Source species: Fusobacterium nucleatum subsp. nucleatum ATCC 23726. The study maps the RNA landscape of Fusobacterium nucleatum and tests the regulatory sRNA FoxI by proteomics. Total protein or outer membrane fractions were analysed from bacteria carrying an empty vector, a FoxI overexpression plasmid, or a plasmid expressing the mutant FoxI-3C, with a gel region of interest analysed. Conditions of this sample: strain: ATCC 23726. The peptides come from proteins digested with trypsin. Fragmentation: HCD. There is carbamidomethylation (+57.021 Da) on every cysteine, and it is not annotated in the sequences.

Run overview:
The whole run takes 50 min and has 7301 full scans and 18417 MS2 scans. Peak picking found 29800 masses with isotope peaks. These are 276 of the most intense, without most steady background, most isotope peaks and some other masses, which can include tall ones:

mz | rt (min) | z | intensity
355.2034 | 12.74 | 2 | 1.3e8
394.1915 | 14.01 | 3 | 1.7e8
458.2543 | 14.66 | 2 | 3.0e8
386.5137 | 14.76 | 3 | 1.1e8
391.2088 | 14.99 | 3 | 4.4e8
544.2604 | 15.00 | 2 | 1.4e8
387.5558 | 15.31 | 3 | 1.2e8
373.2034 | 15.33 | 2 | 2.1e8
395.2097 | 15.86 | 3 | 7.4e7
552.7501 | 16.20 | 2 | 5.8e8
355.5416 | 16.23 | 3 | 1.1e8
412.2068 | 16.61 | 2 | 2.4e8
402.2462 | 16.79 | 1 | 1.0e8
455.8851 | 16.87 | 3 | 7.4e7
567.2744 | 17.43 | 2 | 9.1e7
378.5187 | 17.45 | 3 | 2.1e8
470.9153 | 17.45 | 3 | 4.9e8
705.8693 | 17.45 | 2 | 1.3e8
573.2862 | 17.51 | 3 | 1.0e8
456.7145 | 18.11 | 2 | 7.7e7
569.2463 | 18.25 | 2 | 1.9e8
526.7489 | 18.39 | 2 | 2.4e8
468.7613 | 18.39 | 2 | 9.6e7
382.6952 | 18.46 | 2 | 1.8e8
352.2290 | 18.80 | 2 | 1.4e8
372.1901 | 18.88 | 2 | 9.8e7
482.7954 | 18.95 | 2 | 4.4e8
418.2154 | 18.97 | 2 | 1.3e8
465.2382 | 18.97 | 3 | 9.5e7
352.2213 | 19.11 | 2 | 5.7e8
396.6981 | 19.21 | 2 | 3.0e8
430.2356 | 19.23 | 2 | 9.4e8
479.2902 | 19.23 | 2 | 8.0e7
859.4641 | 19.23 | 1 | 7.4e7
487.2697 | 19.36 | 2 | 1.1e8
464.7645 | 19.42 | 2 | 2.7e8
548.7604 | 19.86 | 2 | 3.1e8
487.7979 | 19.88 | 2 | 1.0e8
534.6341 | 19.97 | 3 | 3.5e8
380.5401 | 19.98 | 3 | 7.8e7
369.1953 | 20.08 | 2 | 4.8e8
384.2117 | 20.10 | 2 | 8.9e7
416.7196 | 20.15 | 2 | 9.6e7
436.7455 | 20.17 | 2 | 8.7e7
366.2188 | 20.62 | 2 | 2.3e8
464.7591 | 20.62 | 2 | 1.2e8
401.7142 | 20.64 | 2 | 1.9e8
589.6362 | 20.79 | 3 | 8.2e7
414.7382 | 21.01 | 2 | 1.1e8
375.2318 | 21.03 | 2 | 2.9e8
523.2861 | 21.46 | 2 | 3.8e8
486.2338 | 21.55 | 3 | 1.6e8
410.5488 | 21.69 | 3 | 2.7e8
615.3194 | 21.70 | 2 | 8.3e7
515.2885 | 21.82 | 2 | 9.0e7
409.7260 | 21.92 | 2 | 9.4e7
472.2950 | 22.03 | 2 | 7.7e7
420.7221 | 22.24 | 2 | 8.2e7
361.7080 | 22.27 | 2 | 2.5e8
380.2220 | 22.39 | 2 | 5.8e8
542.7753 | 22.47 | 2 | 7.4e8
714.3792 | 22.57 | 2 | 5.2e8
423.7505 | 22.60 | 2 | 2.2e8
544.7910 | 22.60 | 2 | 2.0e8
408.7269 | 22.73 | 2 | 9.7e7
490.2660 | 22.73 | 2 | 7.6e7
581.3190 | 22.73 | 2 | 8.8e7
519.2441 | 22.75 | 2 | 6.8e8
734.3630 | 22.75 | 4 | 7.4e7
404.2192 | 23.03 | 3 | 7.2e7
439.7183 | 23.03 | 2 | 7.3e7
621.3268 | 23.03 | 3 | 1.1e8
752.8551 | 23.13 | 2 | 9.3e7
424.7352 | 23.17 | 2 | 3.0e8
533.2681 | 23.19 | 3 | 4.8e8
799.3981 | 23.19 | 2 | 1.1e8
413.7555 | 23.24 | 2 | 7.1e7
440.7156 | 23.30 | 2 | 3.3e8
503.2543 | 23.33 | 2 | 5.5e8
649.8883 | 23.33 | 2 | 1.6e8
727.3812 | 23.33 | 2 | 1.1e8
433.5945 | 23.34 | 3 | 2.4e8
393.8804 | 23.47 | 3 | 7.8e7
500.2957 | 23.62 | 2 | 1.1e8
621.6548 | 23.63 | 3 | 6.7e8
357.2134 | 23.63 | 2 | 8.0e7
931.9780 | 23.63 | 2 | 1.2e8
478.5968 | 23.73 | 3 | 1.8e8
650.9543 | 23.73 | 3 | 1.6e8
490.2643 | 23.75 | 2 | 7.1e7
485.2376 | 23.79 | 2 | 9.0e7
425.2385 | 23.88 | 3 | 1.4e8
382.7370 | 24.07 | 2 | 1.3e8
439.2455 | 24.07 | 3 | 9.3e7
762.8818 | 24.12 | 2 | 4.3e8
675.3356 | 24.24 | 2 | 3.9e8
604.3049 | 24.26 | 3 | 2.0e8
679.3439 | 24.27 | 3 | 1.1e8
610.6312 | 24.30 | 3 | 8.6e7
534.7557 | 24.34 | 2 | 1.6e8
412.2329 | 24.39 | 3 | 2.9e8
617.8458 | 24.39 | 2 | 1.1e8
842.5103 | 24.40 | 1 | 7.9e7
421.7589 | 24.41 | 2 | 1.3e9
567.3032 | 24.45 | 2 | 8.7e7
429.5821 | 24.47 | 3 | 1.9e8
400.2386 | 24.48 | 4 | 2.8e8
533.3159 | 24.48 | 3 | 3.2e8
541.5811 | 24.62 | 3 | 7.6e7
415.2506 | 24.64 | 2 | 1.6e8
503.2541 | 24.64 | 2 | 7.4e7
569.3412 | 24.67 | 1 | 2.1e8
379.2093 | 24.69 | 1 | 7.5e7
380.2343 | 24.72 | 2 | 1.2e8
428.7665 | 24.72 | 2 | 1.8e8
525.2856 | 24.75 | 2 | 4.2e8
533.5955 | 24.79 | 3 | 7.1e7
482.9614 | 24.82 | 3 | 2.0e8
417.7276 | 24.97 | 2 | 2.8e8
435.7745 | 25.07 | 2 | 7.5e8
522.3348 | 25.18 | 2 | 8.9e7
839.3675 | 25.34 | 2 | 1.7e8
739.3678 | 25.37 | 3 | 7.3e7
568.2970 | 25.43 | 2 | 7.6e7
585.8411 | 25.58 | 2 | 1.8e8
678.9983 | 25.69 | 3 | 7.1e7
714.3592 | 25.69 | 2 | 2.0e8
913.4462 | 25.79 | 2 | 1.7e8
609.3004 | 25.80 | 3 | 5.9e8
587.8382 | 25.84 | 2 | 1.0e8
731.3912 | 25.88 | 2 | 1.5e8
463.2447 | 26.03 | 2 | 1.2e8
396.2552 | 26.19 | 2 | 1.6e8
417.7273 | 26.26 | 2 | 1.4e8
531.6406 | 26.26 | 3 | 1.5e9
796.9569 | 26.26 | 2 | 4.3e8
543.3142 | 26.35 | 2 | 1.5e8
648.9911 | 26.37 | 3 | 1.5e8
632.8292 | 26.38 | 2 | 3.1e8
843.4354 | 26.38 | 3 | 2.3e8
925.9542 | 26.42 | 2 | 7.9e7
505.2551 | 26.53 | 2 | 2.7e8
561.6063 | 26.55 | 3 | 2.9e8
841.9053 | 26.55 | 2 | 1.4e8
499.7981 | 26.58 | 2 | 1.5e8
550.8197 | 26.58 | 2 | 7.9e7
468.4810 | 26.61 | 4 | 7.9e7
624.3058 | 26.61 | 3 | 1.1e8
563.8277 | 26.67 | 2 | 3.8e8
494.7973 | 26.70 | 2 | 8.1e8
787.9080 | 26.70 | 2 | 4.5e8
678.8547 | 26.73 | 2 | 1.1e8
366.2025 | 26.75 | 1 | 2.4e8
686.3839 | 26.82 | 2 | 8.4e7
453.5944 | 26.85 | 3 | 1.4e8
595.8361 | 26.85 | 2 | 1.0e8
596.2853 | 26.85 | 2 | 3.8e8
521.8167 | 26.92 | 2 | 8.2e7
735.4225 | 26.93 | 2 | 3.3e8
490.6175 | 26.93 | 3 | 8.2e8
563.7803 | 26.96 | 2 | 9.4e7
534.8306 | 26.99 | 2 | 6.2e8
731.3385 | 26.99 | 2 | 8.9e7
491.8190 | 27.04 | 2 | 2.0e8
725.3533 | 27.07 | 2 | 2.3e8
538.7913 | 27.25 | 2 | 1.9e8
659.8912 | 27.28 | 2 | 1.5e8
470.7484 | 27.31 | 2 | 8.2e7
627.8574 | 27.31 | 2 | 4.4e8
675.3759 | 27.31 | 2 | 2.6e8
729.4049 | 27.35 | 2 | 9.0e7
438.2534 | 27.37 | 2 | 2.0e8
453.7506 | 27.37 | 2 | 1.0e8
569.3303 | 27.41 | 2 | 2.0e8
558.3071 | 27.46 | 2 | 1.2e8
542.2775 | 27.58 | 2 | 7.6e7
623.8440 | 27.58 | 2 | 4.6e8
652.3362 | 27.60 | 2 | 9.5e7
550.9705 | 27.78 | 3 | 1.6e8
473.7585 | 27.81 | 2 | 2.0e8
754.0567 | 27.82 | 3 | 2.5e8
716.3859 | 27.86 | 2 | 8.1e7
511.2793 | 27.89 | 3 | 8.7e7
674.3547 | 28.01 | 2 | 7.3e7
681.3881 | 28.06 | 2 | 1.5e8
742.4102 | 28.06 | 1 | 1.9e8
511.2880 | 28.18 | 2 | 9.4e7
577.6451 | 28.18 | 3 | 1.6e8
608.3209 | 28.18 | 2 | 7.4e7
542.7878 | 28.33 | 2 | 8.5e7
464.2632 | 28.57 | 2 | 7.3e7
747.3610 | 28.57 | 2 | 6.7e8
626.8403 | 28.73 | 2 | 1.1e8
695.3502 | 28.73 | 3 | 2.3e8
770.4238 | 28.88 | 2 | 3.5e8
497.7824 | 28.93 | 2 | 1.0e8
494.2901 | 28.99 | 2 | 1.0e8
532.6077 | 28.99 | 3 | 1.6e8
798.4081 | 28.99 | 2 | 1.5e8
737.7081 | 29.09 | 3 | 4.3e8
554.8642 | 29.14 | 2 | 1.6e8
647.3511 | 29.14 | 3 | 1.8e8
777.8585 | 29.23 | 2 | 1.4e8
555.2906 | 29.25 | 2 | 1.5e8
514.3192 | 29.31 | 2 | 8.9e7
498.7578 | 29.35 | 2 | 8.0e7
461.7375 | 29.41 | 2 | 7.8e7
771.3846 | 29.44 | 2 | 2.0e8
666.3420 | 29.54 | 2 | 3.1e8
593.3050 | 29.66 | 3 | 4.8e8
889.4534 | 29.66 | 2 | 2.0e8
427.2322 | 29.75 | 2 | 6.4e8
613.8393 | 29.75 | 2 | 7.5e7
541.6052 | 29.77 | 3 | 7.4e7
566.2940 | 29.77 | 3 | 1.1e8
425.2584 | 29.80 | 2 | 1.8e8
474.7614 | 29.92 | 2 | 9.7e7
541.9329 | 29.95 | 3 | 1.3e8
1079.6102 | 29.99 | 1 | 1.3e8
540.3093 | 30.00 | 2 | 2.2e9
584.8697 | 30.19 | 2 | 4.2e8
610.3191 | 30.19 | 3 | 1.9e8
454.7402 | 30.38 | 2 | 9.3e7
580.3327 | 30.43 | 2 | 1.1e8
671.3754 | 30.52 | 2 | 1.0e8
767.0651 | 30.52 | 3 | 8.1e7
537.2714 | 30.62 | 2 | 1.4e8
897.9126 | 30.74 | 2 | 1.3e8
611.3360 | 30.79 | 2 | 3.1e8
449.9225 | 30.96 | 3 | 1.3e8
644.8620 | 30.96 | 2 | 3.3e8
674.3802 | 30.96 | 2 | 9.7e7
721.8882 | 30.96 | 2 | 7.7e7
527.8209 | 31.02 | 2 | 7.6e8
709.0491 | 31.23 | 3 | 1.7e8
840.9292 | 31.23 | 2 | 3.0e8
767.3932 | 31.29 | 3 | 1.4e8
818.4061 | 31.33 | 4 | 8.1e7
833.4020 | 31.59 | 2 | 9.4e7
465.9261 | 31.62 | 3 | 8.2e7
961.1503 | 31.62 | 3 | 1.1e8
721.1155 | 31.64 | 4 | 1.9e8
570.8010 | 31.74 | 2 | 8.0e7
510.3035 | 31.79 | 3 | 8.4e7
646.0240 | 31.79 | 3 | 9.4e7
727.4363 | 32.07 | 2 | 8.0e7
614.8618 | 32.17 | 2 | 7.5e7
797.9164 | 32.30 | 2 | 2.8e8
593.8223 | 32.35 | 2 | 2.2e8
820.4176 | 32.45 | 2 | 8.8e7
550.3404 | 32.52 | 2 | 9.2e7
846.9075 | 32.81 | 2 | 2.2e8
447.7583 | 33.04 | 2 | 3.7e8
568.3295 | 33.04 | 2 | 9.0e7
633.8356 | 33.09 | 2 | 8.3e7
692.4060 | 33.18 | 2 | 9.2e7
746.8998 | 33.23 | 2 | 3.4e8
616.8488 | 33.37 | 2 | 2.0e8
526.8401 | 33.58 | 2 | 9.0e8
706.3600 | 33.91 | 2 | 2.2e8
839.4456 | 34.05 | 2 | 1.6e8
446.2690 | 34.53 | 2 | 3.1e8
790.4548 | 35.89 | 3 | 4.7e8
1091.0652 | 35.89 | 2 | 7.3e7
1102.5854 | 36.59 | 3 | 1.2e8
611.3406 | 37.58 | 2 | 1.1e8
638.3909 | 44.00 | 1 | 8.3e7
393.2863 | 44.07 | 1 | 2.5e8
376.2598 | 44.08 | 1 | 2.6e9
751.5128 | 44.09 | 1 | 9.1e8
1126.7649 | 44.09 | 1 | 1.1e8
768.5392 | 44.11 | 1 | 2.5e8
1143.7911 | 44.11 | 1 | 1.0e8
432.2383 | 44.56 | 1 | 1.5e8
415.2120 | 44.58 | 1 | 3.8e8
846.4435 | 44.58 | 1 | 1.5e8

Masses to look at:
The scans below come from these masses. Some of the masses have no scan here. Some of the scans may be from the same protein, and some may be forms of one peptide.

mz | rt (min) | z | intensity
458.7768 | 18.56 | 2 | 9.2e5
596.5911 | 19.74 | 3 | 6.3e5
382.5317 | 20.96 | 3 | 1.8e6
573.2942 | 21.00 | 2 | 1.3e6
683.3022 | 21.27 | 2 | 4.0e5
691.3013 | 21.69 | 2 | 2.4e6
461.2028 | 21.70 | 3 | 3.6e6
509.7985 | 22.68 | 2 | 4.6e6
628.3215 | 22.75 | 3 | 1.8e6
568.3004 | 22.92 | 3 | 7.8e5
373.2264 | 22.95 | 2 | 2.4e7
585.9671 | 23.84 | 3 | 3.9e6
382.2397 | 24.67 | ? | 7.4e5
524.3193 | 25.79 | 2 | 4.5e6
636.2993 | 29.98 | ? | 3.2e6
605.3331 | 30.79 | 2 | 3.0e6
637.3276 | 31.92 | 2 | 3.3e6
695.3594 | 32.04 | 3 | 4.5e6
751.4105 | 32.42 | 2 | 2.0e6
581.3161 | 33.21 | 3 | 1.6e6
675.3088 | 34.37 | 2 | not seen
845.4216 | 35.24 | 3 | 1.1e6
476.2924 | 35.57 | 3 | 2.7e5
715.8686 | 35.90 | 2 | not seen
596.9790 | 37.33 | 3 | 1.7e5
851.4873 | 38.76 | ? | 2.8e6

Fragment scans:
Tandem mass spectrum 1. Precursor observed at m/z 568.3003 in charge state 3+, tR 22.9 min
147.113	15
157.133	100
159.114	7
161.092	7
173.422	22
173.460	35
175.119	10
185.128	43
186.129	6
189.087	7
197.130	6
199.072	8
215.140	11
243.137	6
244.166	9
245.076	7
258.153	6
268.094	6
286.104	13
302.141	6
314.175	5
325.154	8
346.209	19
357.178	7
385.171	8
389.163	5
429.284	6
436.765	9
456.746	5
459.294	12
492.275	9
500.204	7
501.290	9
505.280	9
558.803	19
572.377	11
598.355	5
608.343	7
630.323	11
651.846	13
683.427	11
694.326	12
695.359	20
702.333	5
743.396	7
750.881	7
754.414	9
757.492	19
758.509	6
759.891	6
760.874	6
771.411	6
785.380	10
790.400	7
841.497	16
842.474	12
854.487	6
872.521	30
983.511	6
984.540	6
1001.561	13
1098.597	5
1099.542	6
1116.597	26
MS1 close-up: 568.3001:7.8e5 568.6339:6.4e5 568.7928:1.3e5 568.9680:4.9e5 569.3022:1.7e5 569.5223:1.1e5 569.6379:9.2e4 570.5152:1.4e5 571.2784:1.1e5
Fragment ions: 147.113: y_1, 157.133: a_2, 185.128: b_2, 245.076: int. DE, 314.175: b_3, 346.209: y_3, 436.765: y_8^2, 459.294: y_4, 492.275: y_9-18^2, 501.290: y_9^2, 558.803: y_10^2, 572.377: y_5, 608.343: y_11^2, 651.846: y_12^2, 695.359: y_13^2, 702.333: b_7, 750.881: y_14-18^2, 757.492: y_7, 759.891: y_14^2, 872.521: y_8, 984.540: y_9-17, 1001.561: y_9, 1098.597: y_10-18, 1099.542: y_10-17, 1116.597: y_10
Possible identities:
#1 ALESSVDEN[Deamidated]GKLIAQK (secure)
Source protein: S-adenosylmethionine:tRNA ribosyltransferase-isomerase (queA, Q8R620)

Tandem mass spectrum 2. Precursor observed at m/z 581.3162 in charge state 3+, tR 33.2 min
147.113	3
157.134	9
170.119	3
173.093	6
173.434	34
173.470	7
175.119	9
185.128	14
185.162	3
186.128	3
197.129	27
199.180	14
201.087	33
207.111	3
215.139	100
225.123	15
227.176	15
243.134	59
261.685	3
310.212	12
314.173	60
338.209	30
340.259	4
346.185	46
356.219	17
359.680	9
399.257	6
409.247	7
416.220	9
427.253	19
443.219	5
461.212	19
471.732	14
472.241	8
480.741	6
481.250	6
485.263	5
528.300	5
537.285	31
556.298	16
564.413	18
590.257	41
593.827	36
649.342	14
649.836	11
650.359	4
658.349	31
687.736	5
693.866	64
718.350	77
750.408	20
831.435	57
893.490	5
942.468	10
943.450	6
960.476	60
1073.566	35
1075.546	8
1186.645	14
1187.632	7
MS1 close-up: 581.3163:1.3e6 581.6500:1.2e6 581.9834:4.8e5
Fragment ions: 157.134: int. IA-28, 173.093: int. AE-28, 175.119: y_1, 185.128: int. IA, 199.180: int. LI-28, 201.087: int. AE, 215.139: a_2, 225.123: b_2-18, 227.176: int. LI, 243.134: b_2, 314.173: int. IAE, 338.209: b_3-18, 346.185: y_3, 356.219: b_3, 359.680: y_6^2, 409.247: b_4-18, 416.220: y_7^2, 427.253: b_4, 461.212: y_4, 471.732: y_8-18^2, 480.741: y_8^2, 485.263: int. ELLE, 528.300: a_5, 537.285: y_9^2, 556.298: b_5, 590.257: y_5, 593.827: y_10^2, 649.342: y_11-18^2, 649.836: y_11-17^2, 658.349: y_11^2, 693.866: y_12^2, 718.350: y_6, 750.408: y_13^2, 831.435: y_7, 942.468: y_8-18, 943.450: y_8-17, 960.476: y_8, 1073.566: y_9, 1186.645: y_10
Possible identities:
#1 ELIAELLEIKEDGNR (secure)
Source protein: S-adenosylmethionine:tRNA ribosyltransferase-isomerase (queA, Q8R620)

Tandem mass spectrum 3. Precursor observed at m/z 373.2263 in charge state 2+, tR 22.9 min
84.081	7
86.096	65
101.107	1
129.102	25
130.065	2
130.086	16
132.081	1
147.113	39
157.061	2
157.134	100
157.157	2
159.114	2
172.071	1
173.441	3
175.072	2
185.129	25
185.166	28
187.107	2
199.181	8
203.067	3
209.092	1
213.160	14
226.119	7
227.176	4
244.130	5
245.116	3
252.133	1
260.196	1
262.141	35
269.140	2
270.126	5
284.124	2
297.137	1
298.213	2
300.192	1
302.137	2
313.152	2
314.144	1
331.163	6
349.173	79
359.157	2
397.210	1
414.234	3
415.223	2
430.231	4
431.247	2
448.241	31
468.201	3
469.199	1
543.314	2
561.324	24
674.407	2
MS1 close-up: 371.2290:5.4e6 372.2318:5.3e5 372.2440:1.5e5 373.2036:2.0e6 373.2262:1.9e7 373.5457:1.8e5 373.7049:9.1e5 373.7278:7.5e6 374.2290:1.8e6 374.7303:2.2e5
Fragment ions: 84.081: immonium K-17, 86.096: immonium L/I, 101.107: immonium K, 129.102: y_1-18, 130.086: y_1-17, 147.113: y_1, 157.134: a_2, 159.114: int. VS-28, 175.072: int. SD-28, 185.129: b_2, 185.166: int. LV-28, 187.107: int. VS, 199.181: int. LL-28, 203.067: int. SD, 213.160: int. LV, 227.176: int. LL, 244.130: y_2-18, 245.116: y_2-17, 262.141: y_2, 284.124: int. VSD-18, 298.213: b_3, 300.192: int. LVS, 302.137: int. VSD, 331.163: y_3-18, 349.173: y_3, 415.223: int. LVSD, 430.231: y_4-18, 448.241: y_4, 543.314: y_5-18, 561.324: y_5, 674.407: y_6
Possible identities:
#1 ALLVSDK (secure)
Source protein: L-lysine 2,3-aminomutase (kamA, Q8RHX4)

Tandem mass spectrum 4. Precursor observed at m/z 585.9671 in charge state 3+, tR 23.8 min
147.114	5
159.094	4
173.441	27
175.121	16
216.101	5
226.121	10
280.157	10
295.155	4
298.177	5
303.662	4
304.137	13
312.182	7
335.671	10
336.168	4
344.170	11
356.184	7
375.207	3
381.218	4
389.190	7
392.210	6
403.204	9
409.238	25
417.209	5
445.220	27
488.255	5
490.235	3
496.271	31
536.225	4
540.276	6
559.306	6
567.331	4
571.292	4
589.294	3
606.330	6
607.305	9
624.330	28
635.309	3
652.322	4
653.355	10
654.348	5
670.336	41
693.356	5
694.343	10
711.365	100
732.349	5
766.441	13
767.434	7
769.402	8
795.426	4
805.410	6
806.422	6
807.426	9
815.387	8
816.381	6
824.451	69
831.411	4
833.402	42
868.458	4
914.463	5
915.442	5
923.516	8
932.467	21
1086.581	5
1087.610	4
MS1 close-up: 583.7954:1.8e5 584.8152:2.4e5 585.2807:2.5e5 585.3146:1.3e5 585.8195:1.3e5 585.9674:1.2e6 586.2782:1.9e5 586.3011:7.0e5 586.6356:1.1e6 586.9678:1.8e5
Fragment ions: 175.121: y_1, 216.101: int. SQ, 226.121: int. PQ, 295.155: y_2-17, 298.177: b_3, 303.662: y_5-18^2, 312.182: y_2, 344.170: int. PVM[Oxidation], 356.184: y_6^2, 381.218: b_4-64, 389.190: int. PQY, 392.210: y_3-17, 409.238: y_3, 445.220: b_4, 488.255: int. PQYV, 496.271: y_4, 536.225: int. M[Oxidation]PQY, 606.330: y_5-18, 607.305: y_5-17, 624.330: y_5, 652.322: b_6-18, 670.336: b_6, 693.356: y_6-18, 694.343: y_6-17, 711.365: y_6, 732.349: int. PVM[Oxidation]PQY, 769.402: b_7-64, 806.422: y_7-18, 807.426: y_7-17, 815.387: b_7-18, 816.381: b_7-17, 824.451: y_7, 833.402: b_7, 914.463: b_8-18, 915.442: b_8-17, 923.516: y_8, 932.467: b_8, 1086.581: y_9
Possible identities:
#1 TPVM[Oxidation]PQYVISQSPHR (secure)
Source protein: L-lysine 2,3-aminomutase (kamA, Q8RHX4)

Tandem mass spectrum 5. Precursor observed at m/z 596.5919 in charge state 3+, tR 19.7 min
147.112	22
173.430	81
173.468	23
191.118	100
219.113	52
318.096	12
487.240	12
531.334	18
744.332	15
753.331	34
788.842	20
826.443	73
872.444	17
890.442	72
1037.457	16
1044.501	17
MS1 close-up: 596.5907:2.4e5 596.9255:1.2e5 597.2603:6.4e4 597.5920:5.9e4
Fragment ions: 147.112: y_1, 191.118: a_2, 219.113: b_2, 318.096: int. SDD, 531.334: y_4, 744.332: int. PM[Oxidation]DRID, 826.443: y_7-64, 872.444: y_7-18, 890.442: y_7, 1037.457: y_8
Possible identities:
#1 FAGSSDDAM[Oxidation]PM[Oxidation]DRIDK (probable)
Source protein: L-lysine 2,3-aminomutase (kamA, Q8RHX4)

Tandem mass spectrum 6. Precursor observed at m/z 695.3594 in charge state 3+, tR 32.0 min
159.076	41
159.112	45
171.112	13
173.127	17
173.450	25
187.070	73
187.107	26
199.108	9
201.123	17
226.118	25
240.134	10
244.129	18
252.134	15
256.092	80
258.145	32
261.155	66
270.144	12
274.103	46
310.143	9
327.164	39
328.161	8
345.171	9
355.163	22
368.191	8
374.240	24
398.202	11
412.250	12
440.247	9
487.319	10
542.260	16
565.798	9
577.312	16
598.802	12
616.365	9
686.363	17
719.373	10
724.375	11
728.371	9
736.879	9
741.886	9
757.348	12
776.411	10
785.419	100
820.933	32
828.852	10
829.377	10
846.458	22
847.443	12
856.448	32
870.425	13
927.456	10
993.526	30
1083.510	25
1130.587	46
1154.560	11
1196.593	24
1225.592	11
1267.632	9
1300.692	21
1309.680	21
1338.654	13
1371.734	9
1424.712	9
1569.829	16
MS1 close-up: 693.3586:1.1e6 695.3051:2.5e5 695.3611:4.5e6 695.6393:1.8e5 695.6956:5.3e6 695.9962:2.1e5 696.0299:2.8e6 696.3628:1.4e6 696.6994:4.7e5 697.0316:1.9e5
Fragment ions: 159.076: a_2, 159.112: int. SV-28, 171.112: int. VA, 187.070: b_2, 187.107: int. SV, 199.108: int. PT, 240.134: int. AAP, 244.129: y_2-17, 252.134: int. APT-18, 256.092: b_3-18, 258.145: int. SVA, 261.155: y_2, 270.144: int. APT, 274.103: b_3, 327.164: int. PTAG, 355.163: b_4-18, 374.240: y_3, 440.247: int. PTAGL, 487.319: y_4, 565.798: y_9^2, 577.312: int. PTAGLH, 616.365: y_5, 686.363: y_12^2, 728.371: y_6-17, 736.879: y_13^2, 776.411: y_14-18^2, 785.419: y_14^2, 820.933: y_15^2, 846.458: y_7, 847.443: y_16-18^2, 856.448: y_16^2, 993.526: y_8, 1130.587: y_9, 1300.692: y_11, 1371.734: y_12, 1569.829: y_14
Possible identities:
#1 GESVAAPTAGLHFTEELLNK (secure)
Source protein: S-adenosylmethionine:tRNA ribosyltransferase-isomerase (queA, Q8R620)

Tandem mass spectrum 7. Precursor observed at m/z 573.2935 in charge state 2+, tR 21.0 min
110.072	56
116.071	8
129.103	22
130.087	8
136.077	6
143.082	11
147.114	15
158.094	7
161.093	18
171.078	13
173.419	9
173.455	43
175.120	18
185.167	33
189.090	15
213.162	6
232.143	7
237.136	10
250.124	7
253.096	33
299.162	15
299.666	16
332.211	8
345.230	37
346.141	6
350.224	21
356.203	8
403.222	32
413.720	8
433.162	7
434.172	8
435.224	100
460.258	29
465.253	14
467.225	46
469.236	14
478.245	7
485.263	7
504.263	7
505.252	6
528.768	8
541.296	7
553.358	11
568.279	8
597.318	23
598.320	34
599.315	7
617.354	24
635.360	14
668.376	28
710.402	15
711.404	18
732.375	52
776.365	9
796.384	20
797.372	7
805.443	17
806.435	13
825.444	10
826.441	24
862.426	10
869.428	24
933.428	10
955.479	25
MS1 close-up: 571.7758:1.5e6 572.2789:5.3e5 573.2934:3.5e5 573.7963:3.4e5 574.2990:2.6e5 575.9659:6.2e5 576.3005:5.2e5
Fragment ions: 110.072: immonium H, 158.094: y_1-17, 175.120: y_1, 185.167: a_2, 213.162: b_2, 332.211: b_3-18, 350.224: b_3, 435.224: y_7-64^2, 465.253: b_4, 467.225: y_7^2, 617.354: y_5-64, 796.384: y_6, 806.435: b_7-18, 933.428: y_7
Possible identities:
#1 LVHDLVM[Oxidation]M[Oxidation]R (probable)
Source protein: L-lysine 2,3-aminomutase (kamA, Q8RHX4)
Apparently also in the isolation window: STEDLHDLGR (2+, m/z 571.78): 189.090: b_2, 232.143: y_2, 345.230: y_3, 433.162: b_4, 460.258: y_4, 597.318: y_5, 710.402: y_6

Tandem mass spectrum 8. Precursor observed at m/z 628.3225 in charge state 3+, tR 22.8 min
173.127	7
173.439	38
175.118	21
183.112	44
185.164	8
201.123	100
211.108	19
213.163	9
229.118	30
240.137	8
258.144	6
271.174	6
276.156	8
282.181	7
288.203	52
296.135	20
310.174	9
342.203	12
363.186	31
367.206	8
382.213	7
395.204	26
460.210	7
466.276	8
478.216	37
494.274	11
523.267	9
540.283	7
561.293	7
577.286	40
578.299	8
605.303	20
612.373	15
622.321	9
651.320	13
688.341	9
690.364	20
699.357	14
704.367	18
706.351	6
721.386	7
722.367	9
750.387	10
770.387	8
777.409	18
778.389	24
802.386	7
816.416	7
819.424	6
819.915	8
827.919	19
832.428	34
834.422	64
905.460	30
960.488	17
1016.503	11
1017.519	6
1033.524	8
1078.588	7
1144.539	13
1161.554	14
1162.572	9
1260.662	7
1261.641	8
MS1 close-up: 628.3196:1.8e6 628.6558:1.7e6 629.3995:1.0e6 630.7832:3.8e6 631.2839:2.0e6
Fragment ions: 201.123: a_2, 211.108: b_2-18, 229.118: b_2, 258.144: y_2-18, 276.156: y_2, 296.135: int. GTH, 310.174: b_3-18, 363.186: y_3, 395.204: int. VGTH, 460.210: y_4-18, 478.216: y_4, 577.286: y_5, 605.303: b_6-18, 622.321: precursor-18^3, 690.364: y_6, 699.357: y_13^2, 704.367: b_7-18, 777.409: y_7, 778.389: y_15^2, 816.416: y_8-18, 819.424: y_16-17^2, 827.919: y_16^2, 832.428: b_8-18, 834.422: y_8, 905.460: y_9, 960.488: b_9-18, 1016.503: y_10-17, 1033.524: y_10, 1144.539: y_11-17, 1161.554: y_11, 1260.662: y_12
Possible identities:
#1 EVVGTHVQQAGSLVDSEK (secure)
Source protein: a variant or close relative of Alanine--tRNA ligase (alaS, Q8RFJ8)

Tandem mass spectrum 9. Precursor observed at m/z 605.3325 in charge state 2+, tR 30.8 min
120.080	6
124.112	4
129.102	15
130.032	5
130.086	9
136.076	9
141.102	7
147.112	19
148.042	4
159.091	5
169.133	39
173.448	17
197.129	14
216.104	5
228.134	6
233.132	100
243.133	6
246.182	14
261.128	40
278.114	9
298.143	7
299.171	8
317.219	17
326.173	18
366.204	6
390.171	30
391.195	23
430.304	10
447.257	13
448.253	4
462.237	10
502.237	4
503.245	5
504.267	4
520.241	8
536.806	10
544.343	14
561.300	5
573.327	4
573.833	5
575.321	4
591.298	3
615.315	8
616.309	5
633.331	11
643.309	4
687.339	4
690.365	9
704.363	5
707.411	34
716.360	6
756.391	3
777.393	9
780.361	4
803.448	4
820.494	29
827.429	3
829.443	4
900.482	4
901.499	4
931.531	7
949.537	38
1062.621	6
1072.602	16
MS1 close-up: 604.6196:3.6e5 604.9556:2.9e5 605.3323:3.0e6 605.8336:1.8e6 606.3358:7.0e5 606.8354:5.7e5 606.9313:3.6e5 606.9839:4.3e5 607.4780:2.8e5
Fragment ions: 129.102: y_1-18, 130.086: y_1-17, 136.076: immonium Y, 147.112: y_1, 197.129: b_2-64, 228.134: int. NL, 233.132: a_2, 243.133: int. LE, 246.182: y_2, 261.128: b_2, 278.114: int. YN, 299.171: int. NLA, 317.219: y_3, 326.173: b_3-64, 390.171: b_3, 430.304: y_4, 462.237: int. YNLA, 520.241: int. EIYN, 544.343: y_5, 707.411: y_6, 716.360: b_6-64, 780.361: b_6, 820.494: y_7, 829.443: b_7-64, 900.482: b_8-64, 931.531: y_8-18, 949.537: y_8, 1062.621: y_9
Possible identities:
#1 M[Oxidation]LEIYNLAVK (secure)
Source protein: S-adenosylmethionine:tRNA ribosyltransferase-isomerase (queA, Q8R620)

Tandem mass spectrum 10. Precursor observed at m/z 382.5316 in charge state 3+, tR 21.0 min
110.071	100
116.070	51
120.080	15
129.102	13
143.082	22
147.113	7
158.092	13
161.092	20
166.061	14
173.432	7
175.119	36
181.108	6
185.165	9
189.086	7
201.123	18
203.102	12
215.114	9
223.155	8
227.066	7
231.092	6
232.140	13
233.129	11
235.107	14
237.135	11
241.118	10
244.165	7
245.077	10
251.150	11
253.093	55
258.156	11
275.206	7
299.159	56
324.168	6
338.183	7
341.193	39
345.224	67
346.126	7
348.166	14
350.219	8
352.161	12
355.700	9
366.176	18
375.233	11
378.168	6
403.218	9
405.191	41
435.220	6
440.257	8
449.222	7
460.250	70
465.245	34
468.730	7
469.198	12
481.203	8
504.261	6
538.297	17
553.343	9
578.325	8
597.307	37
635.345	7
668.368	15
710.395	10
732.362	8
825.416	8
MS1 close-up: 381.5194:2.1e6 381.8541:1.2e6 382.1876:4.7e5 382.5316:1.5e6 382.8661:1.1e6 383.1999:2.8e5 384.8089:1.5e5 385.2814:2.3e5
Same neutral mass as scan 7, in a different charge state and at about the same time. The peaks in common include scan 7's b_3, b_4 and y_1.
Fragment ions: 110.071: immonium H, 158.092: y_1-17, 175.119: y_1, 185.165: a_2, 233.129: b_4^2, 258.156: y_2-64, 350.219: b_3, 352.161: int. VHD, 366.176: int. HDL, 405.191: y_3-64, 465.245: b_4, 469.198: y_3, 504.261: y_4-64, 578.325: b_5
Possible identities:
#1 LVHDLVM[Oxidation]M[Oxidation]R (uncertain)
#2 MELHPYTVR (outside chance)
More than one sequence is compatible with the scan.
Source protein: L-lysine 2,3-aminomutase (kamA, Q8RHX4), if the peptide is right
Apparently also in the isolation window: STEDLHDLGR (3+, m/z 381.52): 189.086: b_2, 232.140: y_2, 345.224: y_3, 460.250: y_4, 597.307: y_5, 710.395: y_6, 825.416: y_7

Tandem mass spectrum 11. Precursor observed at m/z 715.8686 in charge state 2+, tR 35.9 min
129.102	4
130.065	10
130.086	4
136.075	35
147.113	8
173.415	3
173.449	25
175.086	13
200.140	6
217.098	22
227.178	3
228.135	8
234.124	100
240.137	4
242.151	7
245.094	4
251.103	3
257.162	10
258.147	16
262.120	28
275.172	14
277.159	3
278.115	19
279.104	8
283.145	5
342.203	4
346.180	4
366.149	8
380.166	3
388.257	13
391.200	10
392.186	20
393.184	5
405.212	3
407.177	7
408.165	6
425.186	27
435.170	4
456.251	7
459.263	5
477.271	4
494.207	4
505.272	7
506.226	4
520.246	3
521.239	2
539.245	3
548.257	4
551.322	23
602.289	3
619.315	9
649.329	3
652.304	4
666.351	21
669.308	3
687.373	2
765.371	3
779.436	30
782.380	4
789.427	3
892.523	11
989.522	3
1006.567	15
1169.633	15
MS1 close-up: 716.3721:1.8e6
Fragment ions: 129.102: y_1-18, 130.086: y_1-17, 136.075: immonium Y, 147.113: y_1, 200.140: int. NI-28, 227.178: int. II, 228.135: int. NI, 234.124: a_2, 242.151: int. LQ, 245.094: b_2-17, 257.162: y_2-18, 258.147: y_2-17, 262.120: b_2, 275.172: y_2, 278.115: int. YN, 342.203: int. IID, 388.257: y_3, 391.200: int. YNI, 392.186: int. IDY, 407.177: b_3-18, 408.165: b_3-17, 425.186: b_3, 456.251: int. NIID, 505.272: int. IIDY, 520.246: int. DYLQ, 551.322: y_4, 649.329: y_5-17, 652.304: b_5, 666.351: y_5, 779.436: y_6, 892.523: y_7, 989.522: y_8-17, 1006.567: y_8, 1169.633: y_9
Possible identities:
#1 NFYNIIDYLQK (secure)
Source protein: S-adenosylmethionine:tRNA ribosyltransferase-isomerase (queA, Q8R620)

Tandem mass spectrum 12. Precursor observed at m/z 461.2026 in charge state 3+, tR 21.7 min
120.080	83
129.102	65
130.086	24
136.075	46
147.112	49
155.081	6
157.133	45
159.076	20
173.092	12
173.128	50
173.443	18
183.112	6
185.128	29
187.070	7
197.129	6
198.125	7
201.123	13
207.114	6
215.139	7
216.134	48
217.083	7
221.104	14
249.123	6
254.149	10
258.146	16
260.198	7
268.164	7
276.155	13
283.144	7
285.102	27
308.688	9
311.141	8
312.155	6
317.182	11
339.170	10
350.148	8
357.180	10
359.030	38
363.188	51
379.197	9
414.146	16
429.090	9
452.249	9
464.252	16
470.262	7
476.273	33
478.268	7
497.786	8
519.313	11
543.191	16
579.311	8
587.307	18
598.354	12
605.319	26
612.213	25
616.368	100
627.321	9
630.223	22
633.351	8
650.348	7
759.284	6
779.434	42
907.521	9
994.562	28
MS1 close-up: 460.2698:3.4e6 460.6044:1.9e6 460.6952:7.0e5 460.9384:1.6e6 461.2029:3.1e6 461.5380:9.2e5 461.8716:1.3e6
Fragment ions: 120.080: immonium F, 129.102: y_1-18, 130.086: y_1-17, 147.112: y_1, 173.092: y_3-18^2, 221.104: b_2-64, 258.146: y_2-18, 276.155: y_2, 285.102: b_2, 350.148: b_3-64, 363.188: y_3, 414.146: b_3, 476.273: y_4, 543.191: b_4, 587.307: y_5-18, 605.319: y_5, 612.213: b_5-18, 630.223: b_5, 759.284: b_6-18
Possible identities:
#1 M[Oxidation]HEESFEISEK (secure)
Source protein: S-adenosylmethionine:tRNA ribosyltransferase-isomerase (queA, Q8R620)
Apparently also in the isolation window: IATVSKYPGTTIK (3+, m/z 460.27): 185.128: b_2, 260.198: y_2, 519.313: y_5, 616.368: y_6, 779.434: y_7, 994.562: y_9

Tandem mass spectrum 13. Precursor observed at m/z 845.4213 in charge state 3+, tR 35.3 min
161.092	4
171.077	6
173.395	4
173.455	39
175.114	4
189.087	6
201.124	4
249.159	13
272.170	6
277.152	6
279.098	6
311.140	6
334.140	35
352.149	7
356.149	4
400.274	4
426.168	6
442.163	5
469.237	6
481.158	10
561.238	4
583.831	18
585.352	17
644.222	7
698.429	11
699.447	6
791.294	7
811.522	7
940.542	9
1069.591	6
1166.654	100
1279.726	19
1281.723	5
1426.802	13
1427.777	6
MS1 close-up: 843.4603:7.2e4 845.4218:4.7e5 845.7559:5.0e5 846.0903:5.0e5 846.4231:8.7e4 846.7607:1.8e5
Fragment ions: 161.092: a_2, 171.077: b_2-18, 189.087: b_2, 201.124: int. LS, 249.159: int. YL-28, 272.170: y_2, 277.152: int. YL, 279.098: int. DY, 311.140: int. YF, 334.140: b_3-18, 352.149: b_3, 400.274: y_3, 426.168: int. DYF, 442.163: int. YDY, 481.158: int. SDYD, 583.831: y_10^2, 585.352: y_5, 698.429: y_6, 811.522: y_7, 940.542: y_8, 1069.591: y_9, 1166.654: y_10, 1279.726: y_11, 1426.802: y_12
Possible identities:
#1 STYLSDYDYFLPEELIGQKPR (secure)
Source protein: S-adenosylmethionine:tRNA ribosyltransferase-isomerase (queA, Q8R620)

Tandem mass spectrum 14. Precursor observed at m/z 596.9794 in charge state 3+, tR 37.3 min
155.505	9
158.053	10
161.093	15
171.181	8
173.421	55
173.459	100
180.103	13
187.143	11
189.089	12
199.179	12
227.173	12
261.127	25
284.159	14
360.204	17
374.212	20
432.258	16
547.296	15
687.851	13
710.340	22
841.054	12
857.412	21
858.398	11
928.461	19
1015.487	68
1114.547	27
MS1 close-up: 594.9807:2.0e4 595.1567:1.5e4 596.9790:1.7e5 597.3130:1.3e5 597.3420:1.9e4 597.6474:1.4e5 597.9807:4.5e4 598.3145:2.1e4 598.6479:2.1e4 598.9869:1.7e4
Fragment ions: 161.093: a_2, 189.089: b_2, 261.127: int. LM[Oxidation], 284.159: b_3-18, 374.212: int. LLM[Oxidation], 432.258: y_3, 687.851: y_11^2, 710.340: y_5, 857.412: y_6, 928.461: y_7, 1015.487: y_8, 1114.547: y_9
Possible identities:
#1 STLLM[Oxidation]LVSAFYDREK (secure)
Source protein: S-adenosylmethionine:tRNA ribosyltransferase-isomerase (queA, Q8R620)

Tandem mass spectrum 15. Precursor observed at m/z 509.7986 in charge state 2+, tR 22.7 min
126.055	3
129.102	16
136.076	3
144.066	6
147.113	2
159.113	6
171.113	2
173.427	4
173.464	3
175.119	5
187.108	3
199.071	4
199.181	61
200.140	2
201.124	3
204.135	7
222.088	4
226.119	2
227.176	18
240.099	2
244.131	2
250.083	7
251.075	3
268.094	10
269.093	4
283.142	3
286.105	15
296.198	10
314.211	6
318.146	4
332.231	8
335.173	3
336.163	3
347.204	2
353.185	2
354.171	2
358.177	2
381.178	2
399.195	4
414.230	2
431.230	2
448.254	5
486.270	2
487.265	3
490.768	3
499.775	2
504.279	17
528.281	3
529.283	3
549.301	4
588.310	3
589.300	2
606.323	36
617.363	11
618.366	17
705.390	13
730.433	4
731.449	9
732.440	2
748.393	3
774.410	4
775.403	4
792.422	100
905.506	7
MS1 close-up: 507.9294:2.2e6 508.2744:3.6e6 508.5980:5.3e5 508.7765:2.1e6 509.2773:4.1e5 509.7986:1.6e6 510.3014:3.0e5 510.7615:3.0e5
Fragment ions: 159.113: int. SV-28, 175.119: y_1, 187.108: int. SV, 199.181: a_2, 201.124: int. IS, 226.119: int. SVG-18, 227.176: b_2, 244.131: int. SVG, 296.198: b_3-18, 314.211: b_3, 347.204: y_3, 431.230: y_4-17, 448.254: y_4, 549.301: y_5, 588.310: y_6-18, 589.300: y_6-17, 606.323: y_6, 705.390: y_7, 774.410: y_8-18, 775.403: y_8-17, 792.422: y_8, 905.506: y_9
Possible identities:
#1 IISVGTTATR (secure)
Source protein: S-adenosylmethionine:tRNA ribosyltransferase-isomerase (queA, Q8R620)

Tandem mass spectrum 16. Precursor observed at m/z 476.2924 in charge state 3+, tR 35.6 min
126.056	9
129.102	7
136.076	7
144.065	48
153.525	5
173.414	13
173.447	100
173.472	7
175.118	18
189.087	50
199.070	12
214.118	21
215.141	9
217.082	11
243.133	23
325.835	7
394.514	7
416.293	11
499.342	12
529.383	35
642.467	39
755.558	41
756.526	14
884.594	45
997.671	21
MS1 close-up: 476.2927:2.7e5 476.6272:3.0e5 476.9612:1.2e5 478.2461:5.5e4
Fragment ions: 175.118: y_1, 189.087: a_2, 199.070: b_2-18, 214.118: int. GGV, 215.141: int. LE-28, 217.082: b_2, 243.133: int. LE, 499.342: y_8^2, 529.383: y_4, 642.467: y_5, 755.558: y_6, 884.594: y_7, 997.671: y_8
Possible identities:
#1 DTGGVLEILLIKR (secure)
Source protein: S-adenosylmethionine:tRNA ribosyltransferase-isomerase (queA, Q8R620)

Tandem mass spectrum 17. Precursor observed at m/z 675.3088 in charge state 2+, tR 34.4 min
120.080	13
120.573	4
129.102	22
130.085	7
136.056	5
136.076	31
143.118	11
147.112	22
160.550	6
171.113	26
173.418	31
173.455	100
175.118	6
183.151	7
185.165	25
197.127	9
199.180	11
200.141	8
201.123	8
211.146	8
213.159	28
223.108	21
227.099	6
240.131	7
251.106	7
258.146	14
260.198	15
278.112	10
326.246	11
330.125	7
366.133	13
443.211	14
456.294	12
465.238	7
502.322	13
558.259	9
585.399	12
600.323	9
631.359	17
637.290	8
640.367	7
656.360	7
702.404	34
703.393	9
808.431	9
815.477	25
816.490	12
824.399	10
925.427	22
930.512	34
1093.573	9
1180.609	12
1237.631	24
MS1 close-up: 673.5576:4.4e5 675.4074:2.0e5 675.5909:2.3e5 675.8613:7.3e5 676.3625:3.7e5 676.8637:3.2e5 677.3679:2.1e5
Fragment ions: none made
Possible identities: no reliable match

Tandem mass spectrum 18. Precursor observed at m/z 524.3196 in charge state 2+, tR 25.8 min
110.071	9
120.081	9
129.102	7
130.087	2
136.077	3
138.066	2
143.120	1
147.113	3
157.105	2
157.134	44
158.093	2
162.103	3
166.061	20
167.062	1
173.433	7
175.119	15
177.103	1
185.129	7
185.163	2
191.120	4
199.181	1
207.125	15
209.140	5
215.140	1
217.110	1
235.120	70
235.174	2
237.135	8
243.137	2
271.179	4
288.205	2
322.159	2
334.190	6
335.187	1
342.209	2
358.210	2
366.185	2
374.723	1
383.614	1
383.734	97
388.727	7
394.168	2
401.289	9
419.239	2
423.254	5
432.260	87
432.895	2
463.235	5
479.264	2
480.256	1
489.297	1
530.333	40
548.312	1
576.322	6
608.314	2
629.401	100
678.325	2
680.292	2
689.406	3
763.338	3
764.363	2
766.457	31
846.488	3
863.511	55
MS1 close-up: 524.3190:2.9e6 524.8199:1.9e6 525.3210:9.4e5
Fragment ions: 110.071: immonium H, 157.134: a_2, 158.093: y_1-17, 175.119: y_1, 185.129: b_2, 207.125: int. PH-28, 209.140: int. HV-28, 215.140: int. EI-28, 235.120: int. PH, 237.135: int. HV, 243.137: int. EI, 271.179: y_2-17, 288.205: y_2, 334.190: int. PHV, 374.723: y_6-18^2, 383.734: y_6^2, 401.289: y_3, 419.239: b_4, 423.254: y_7-18^2, 432.260: y_7^2, 463.235: int. PHVE, 479.264: int. HVEI, 530.333: y_4, 629.401: y_5, 689.406: int. PHVEII, 766.457: y_6, 846.488: y_7-17, 863.511: y_7
Possible identities:
#1 AIPHVEIIR (secure)
Source protein: L-lysine 2,3-aminomutase (kamA, Q8RHX4)

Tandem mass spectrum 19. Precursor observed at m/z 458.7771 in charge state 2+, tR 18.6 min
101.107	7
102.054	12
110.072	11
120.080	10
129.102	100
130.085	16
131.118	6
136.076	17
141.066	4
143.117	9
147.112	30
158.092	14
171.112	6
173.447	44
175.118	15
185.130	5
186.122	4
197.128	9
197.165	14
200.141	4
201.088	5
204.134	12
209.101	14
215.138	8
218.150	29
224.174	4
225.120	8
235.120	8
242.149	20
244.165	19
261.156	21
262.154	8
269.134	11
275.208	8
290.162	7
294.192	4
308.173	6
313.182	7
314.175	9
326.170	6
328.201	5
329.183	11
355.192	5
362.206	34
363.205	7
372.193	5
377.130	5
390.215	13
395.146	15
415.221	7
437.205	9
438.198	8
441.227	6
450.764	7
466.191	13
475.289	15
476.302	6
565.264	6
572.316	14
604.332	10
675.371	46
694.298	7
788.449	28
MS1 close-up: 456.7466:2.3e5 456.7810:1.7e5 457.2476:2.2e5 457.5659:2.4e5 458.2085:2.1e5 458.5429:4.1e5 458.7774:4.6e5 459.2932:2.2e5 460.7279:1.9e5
Fragment ions: 101.107: a_1, 102.054: immonium E, 129.102: y_1-18, 130.085: y_1-17, 147.112: y_1, 186.122: y_2-18, 204.134: y_2, 224.174: b_2-18, 261.156: y_3, 314.175: int. LAE, 329.183: y_7-18^2, 362.206: y_4, 415.221: int. AEIT, 475.289: y_5, 604.332: y_6, 675.371: y_7, 788.449: y_8
Possible identities:
#1 KLAEITGGK (secure)
Source protein: Alanine--tRNA ligase (alaS, Q8RFJ8)

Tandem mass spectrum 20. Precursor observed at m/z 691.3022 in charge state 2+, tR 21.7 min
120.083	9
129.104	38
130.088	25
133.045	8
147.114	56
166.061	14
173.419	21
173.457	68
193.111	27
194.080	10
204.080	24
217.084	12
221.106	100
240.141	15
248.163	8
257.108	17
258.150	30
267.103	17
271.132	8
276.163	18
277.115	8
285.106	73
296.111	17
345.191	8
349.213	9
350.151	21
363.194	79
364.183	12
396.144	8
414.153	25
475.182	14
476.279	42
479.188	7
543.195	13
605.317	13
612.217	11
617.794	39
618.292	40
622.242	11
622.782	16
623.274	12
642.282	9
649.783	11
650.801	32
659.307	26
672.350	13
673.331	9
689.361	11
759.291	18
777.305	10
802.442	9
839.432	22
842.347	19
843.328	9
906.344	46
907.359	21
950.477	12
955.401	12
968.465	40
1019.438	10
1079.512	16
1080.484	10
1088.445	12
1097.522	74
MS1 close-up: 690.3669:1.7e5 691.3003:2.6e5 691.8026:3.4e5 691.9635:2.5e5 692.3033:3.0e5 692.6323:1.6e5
The same neutral mass as scan 12, in a different charge state and at about the same time. Shared peaks include scan 12's b_2, b_3, b_4, y_1, y_2, y_3, y_4 and y_5.
Fragment ions: 120.083: immonium F, 129.104: y_1-18, 130.088: y_1-17, 147.114: y_1, 221.106: b_2-64, 257.108: a_2, 258.150: y_2-18, 276.163: y_2, 285.106: b_2, 350.151: b_3-64, 363.194: y_3, 396.144: b_3-18, 414.153: b_3, 476.279: y_4, 543.195: b_4, 605.317: y_5, 612.217: b_5-18, 617.794: y_10^2, 618.292: y_10^2 iso1, 659.307: precursor-64^2, 759.291: b_6-18, 777.305: b_6, 839.432: y_7, 842.347: b_7-64, 906.344: b_7, 950.477: y_8-18, 968.465: y_8, 1019.438: b_8, 1079.512: y_9-18, 1080.484: y_9-17, 1088.445: b_9-18, 1097.522: y_9
Possible identities:
#1 M[Oxidation]HEESFEISEK (secure)
Source protein: S-adenosylmethionine:tRNA ribosyltransferase-isomerase (queA, Q8R620)

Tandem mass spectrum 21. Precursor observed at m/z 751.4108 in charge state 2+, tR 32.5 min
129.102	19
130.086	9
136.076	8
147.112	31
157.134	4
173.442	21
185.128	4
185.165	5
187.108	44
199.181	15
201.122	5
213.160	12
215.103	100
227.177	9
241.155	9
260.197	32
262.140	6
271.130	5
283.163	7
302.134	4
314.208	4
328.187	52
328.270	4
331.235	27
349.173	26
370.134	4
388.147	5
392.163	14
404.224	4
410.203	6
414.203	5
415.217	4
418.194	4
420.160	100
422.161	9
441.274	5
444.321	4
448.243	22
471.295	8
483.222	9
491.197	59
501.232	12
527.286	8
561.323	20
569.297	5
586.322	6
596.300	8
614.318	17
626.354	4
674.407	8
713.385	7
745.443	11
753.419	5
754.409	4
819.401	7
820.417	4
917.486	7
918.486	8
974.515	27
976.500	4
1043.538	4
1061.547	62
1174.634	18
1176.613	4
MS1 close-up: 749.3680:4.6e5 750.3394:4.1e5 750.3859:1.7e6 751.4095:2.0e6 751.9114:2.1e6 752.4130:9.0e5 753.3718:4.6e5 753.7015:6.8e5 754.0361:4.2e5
Compared with scan 3, the neutral mass is about 756.37 Da heavier. Shared peaks include that scan's y_1, y_2, y_3, y_4, y_5 and y_6.
Fragment ions: 129.102: y_1-18, 130.086: y_1-17, 147.112: y_1, 157.134: int. AL-28, 185.128: int. AL, 185.165: int. VL-28, 187.108: a_2, 199.181: int. LL-28, 201.122: int. LS, 213.160: int. VL, 215.103: b_2, 227.177: int. LL, 262.140: y_2, 302.134: int. VSD, 314.208: int. LLS, 328.187: b_3, 349.173: y_3, 415.217: int. LVSD, 441.274: b_4, 448.243: y_4, 561.323: y_5, 674.407: y_6, 745.443: y_7, 917.486: y_9, 974.515: y_10, 1043.538: y_11-18, 1061.547: y_11, 1174.634: y_12
Possible identities:
#1 DVLLSGGDALLVSDK (secure)
Source protein: L-lysine 2,3-aminomutase (kamA, Q8RHX4)

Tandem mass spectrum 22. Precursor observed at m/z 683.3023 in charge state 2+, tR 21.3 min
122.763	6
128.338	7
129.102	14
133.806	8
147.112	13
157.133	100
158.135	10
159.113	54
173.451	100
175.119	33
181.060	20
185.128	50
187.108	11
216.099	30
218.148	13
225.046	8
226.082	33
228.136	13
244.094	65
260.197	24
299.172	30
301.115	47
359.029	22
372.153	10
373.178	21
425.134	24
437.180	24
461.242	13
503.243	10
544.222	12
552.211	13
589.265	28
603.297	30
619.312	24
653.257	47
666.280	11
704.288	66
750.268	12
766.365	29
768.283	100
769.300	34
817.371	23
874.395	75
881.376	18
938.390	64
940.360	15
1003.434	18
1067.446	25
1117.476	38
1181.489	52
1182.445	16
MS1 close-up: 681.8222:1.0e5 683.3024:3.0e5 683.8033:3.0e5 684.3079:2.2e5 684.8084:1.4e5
Fragment ions: 157.133: a_2, 158.135: a_2 iso1, 175.119: y_1, 185.128: b_2, 299.172: b_3, 301.115: int. NEG, 437.180: y_3, 552.211: y_4, 653.257: y_5, 704.288: y_6-64, 750.268: y_6-18, 768.283: y_6, 817.371: y_7-64, 874.395: y_8-64, 881.376: y_7, 938.390: y_8, 1003.434: y_9-64, 1067.446: y_9, 1117.476: y_10-64, 1181.489: y_10
Possible identities:
#1 AINEGIDTDM[Oxidation]DR (secure)
Source protein: Enoyl-CoA hydratase/isomerase family protein (crt, D5RAC1)

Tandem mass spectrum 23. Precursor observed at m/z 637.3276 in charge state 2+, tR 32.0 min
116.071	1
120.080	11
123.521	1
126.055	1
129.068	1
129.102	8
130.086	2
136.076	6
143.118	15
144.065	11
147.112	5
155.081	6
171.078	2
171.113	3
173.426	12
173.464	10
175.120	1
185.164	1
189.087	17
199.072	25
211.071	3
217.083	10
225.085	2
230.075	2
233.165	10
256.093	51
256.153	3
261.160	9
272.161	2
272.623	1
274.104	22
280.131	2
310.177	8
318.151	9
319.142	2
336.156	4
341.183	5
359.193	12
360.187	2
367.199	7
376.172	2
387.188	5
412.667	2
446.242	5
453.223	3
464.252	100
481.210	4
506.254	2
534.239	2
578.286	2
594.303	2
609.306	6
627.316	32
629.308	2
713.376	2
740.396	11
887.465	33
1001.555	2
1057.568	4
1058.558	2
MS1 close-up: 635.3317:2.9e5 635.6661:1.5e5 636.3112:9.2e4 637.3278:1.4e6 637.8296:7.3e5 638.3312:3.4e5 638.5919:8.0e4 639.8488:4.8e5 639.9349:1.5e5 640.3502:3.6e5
Fragment ions: 120.080: immonium F, 129.102: y_1-18, 130.086: y_1-17, 136.076: immonium Y, 143.118: int. GI-28, 147.112: y_1, 155.081: int. PG, 171.113: int. GI, 189.087: a_2, 199.072: b_2-18, 217.083: b_2, 233.165: int. IF-28, 256.093: b_3-18, 261.160: int. IF, 272.161: int. TGI, 274.104: b_3, 310.177: y_2, 359.193: a_4, 367.199: y_3, 387.188: b_4, 446.242: y_4-18, 464.252: y_4, 481.210: int. YPGY, 627.316: y_5, 740.396: y_6, 887.465: y_7, 1057.568: y_9
Possible identities:
#1 DTGIFIYPGYK (secure)
Source protein: S-adenosylmethionine:tRNA ribosyltransferase-isomerase (queA, Q8R620)

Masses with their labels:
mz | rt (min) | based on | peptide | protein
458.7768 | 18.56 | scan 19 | KLAEITGGK | alaS
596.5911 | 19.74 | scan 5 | FAGSSDDAM[Oxidation]PM[Oxidation]DRIDK | kamA
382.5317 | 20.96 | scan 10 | LVHDLVM[Oxidation]M[Oxidation]R (uncertain) | kamA, if the peptide is right
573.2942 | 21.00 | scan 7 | LVHDLVM[Oxidation]M[Oxidation]R | kamA
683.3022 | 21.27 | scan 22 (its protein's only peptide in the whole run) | AINEGIDTDM[Oxidation]DR | crt (rests on one peptide)
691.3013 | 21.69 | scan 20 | M[Oxidation]HEESFEISEK | queA
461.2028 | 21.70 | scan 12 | M[Oxidation]HEESFEISEK | queA
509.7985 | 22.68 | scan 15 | IISVGTTATR | queA
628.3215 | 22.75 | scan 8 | EVVGTHVQQAGSLVDSEK | a variant or close relative of alaS
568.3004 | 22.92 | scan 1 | ALESSVDEN[Deamidated]GKLIAQK | queA
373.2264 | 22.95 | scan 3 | ALLVSDK | kamA
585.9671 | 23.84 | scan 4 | TPVM[Oxidation]PQYVISQSPHR | kamA
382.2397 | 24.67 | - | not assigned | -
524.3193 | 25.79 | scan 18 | AIPHVEIIR | kamA
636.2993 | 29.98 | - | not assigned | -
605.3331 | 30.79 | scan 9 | M[Oxidation]LEIYNLAVK | queA
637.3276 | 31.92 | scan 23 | DTGIFIYPGYK | queA
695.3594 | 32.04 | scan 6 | GESVAAPTAGLHFTEELLNK | queA
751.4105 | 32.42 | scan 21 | DVLLSGGDALLVSDK | kamA
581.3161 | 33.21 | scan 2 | ELIAELLEIKEDGNR | queA
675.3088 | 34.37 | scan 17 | not assigned | -
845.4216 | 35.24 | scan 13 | STYLSDYDYFLPEELIGQKPR | queA
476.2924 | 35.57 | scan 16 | DTGGVLEILLIKR | queA
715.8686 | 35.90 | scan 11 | NFYNIIDYLQK | queA
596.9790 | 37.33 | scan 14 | STLLM[Oxidation]LVSAFYDREK | queA
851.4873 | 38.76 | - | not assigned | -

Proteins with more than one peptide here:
- Scans 1, 2, 6, 9, 11, 12, 13, 14, 15, 16, 20 and 23: 11 peptides of S-adenosylmethionine:tRNA ribosyltransferase-isomerase (queA, Q8R620). These scans cover residues 10-30, 52-62, 83-95, 124-138, 182-201, 234-244, 259-284, 286-296 and 312-336 of its 351 residues.
- Scans 3, 4, 5, 7, 18 and 21: 6 peptides of L-lysine 2,3-aminomutase (kamA, Q8RHX4). These scans cover residues 139-154, 167-181, 192-200, 277-285 and 340-354 of its 425 residues. Scan 10 may belong here too.
- Scans 8 and 19: 2 peptides of Alanine--tRNA ligase (alaS, Q8RFJ8) or of its close relatives.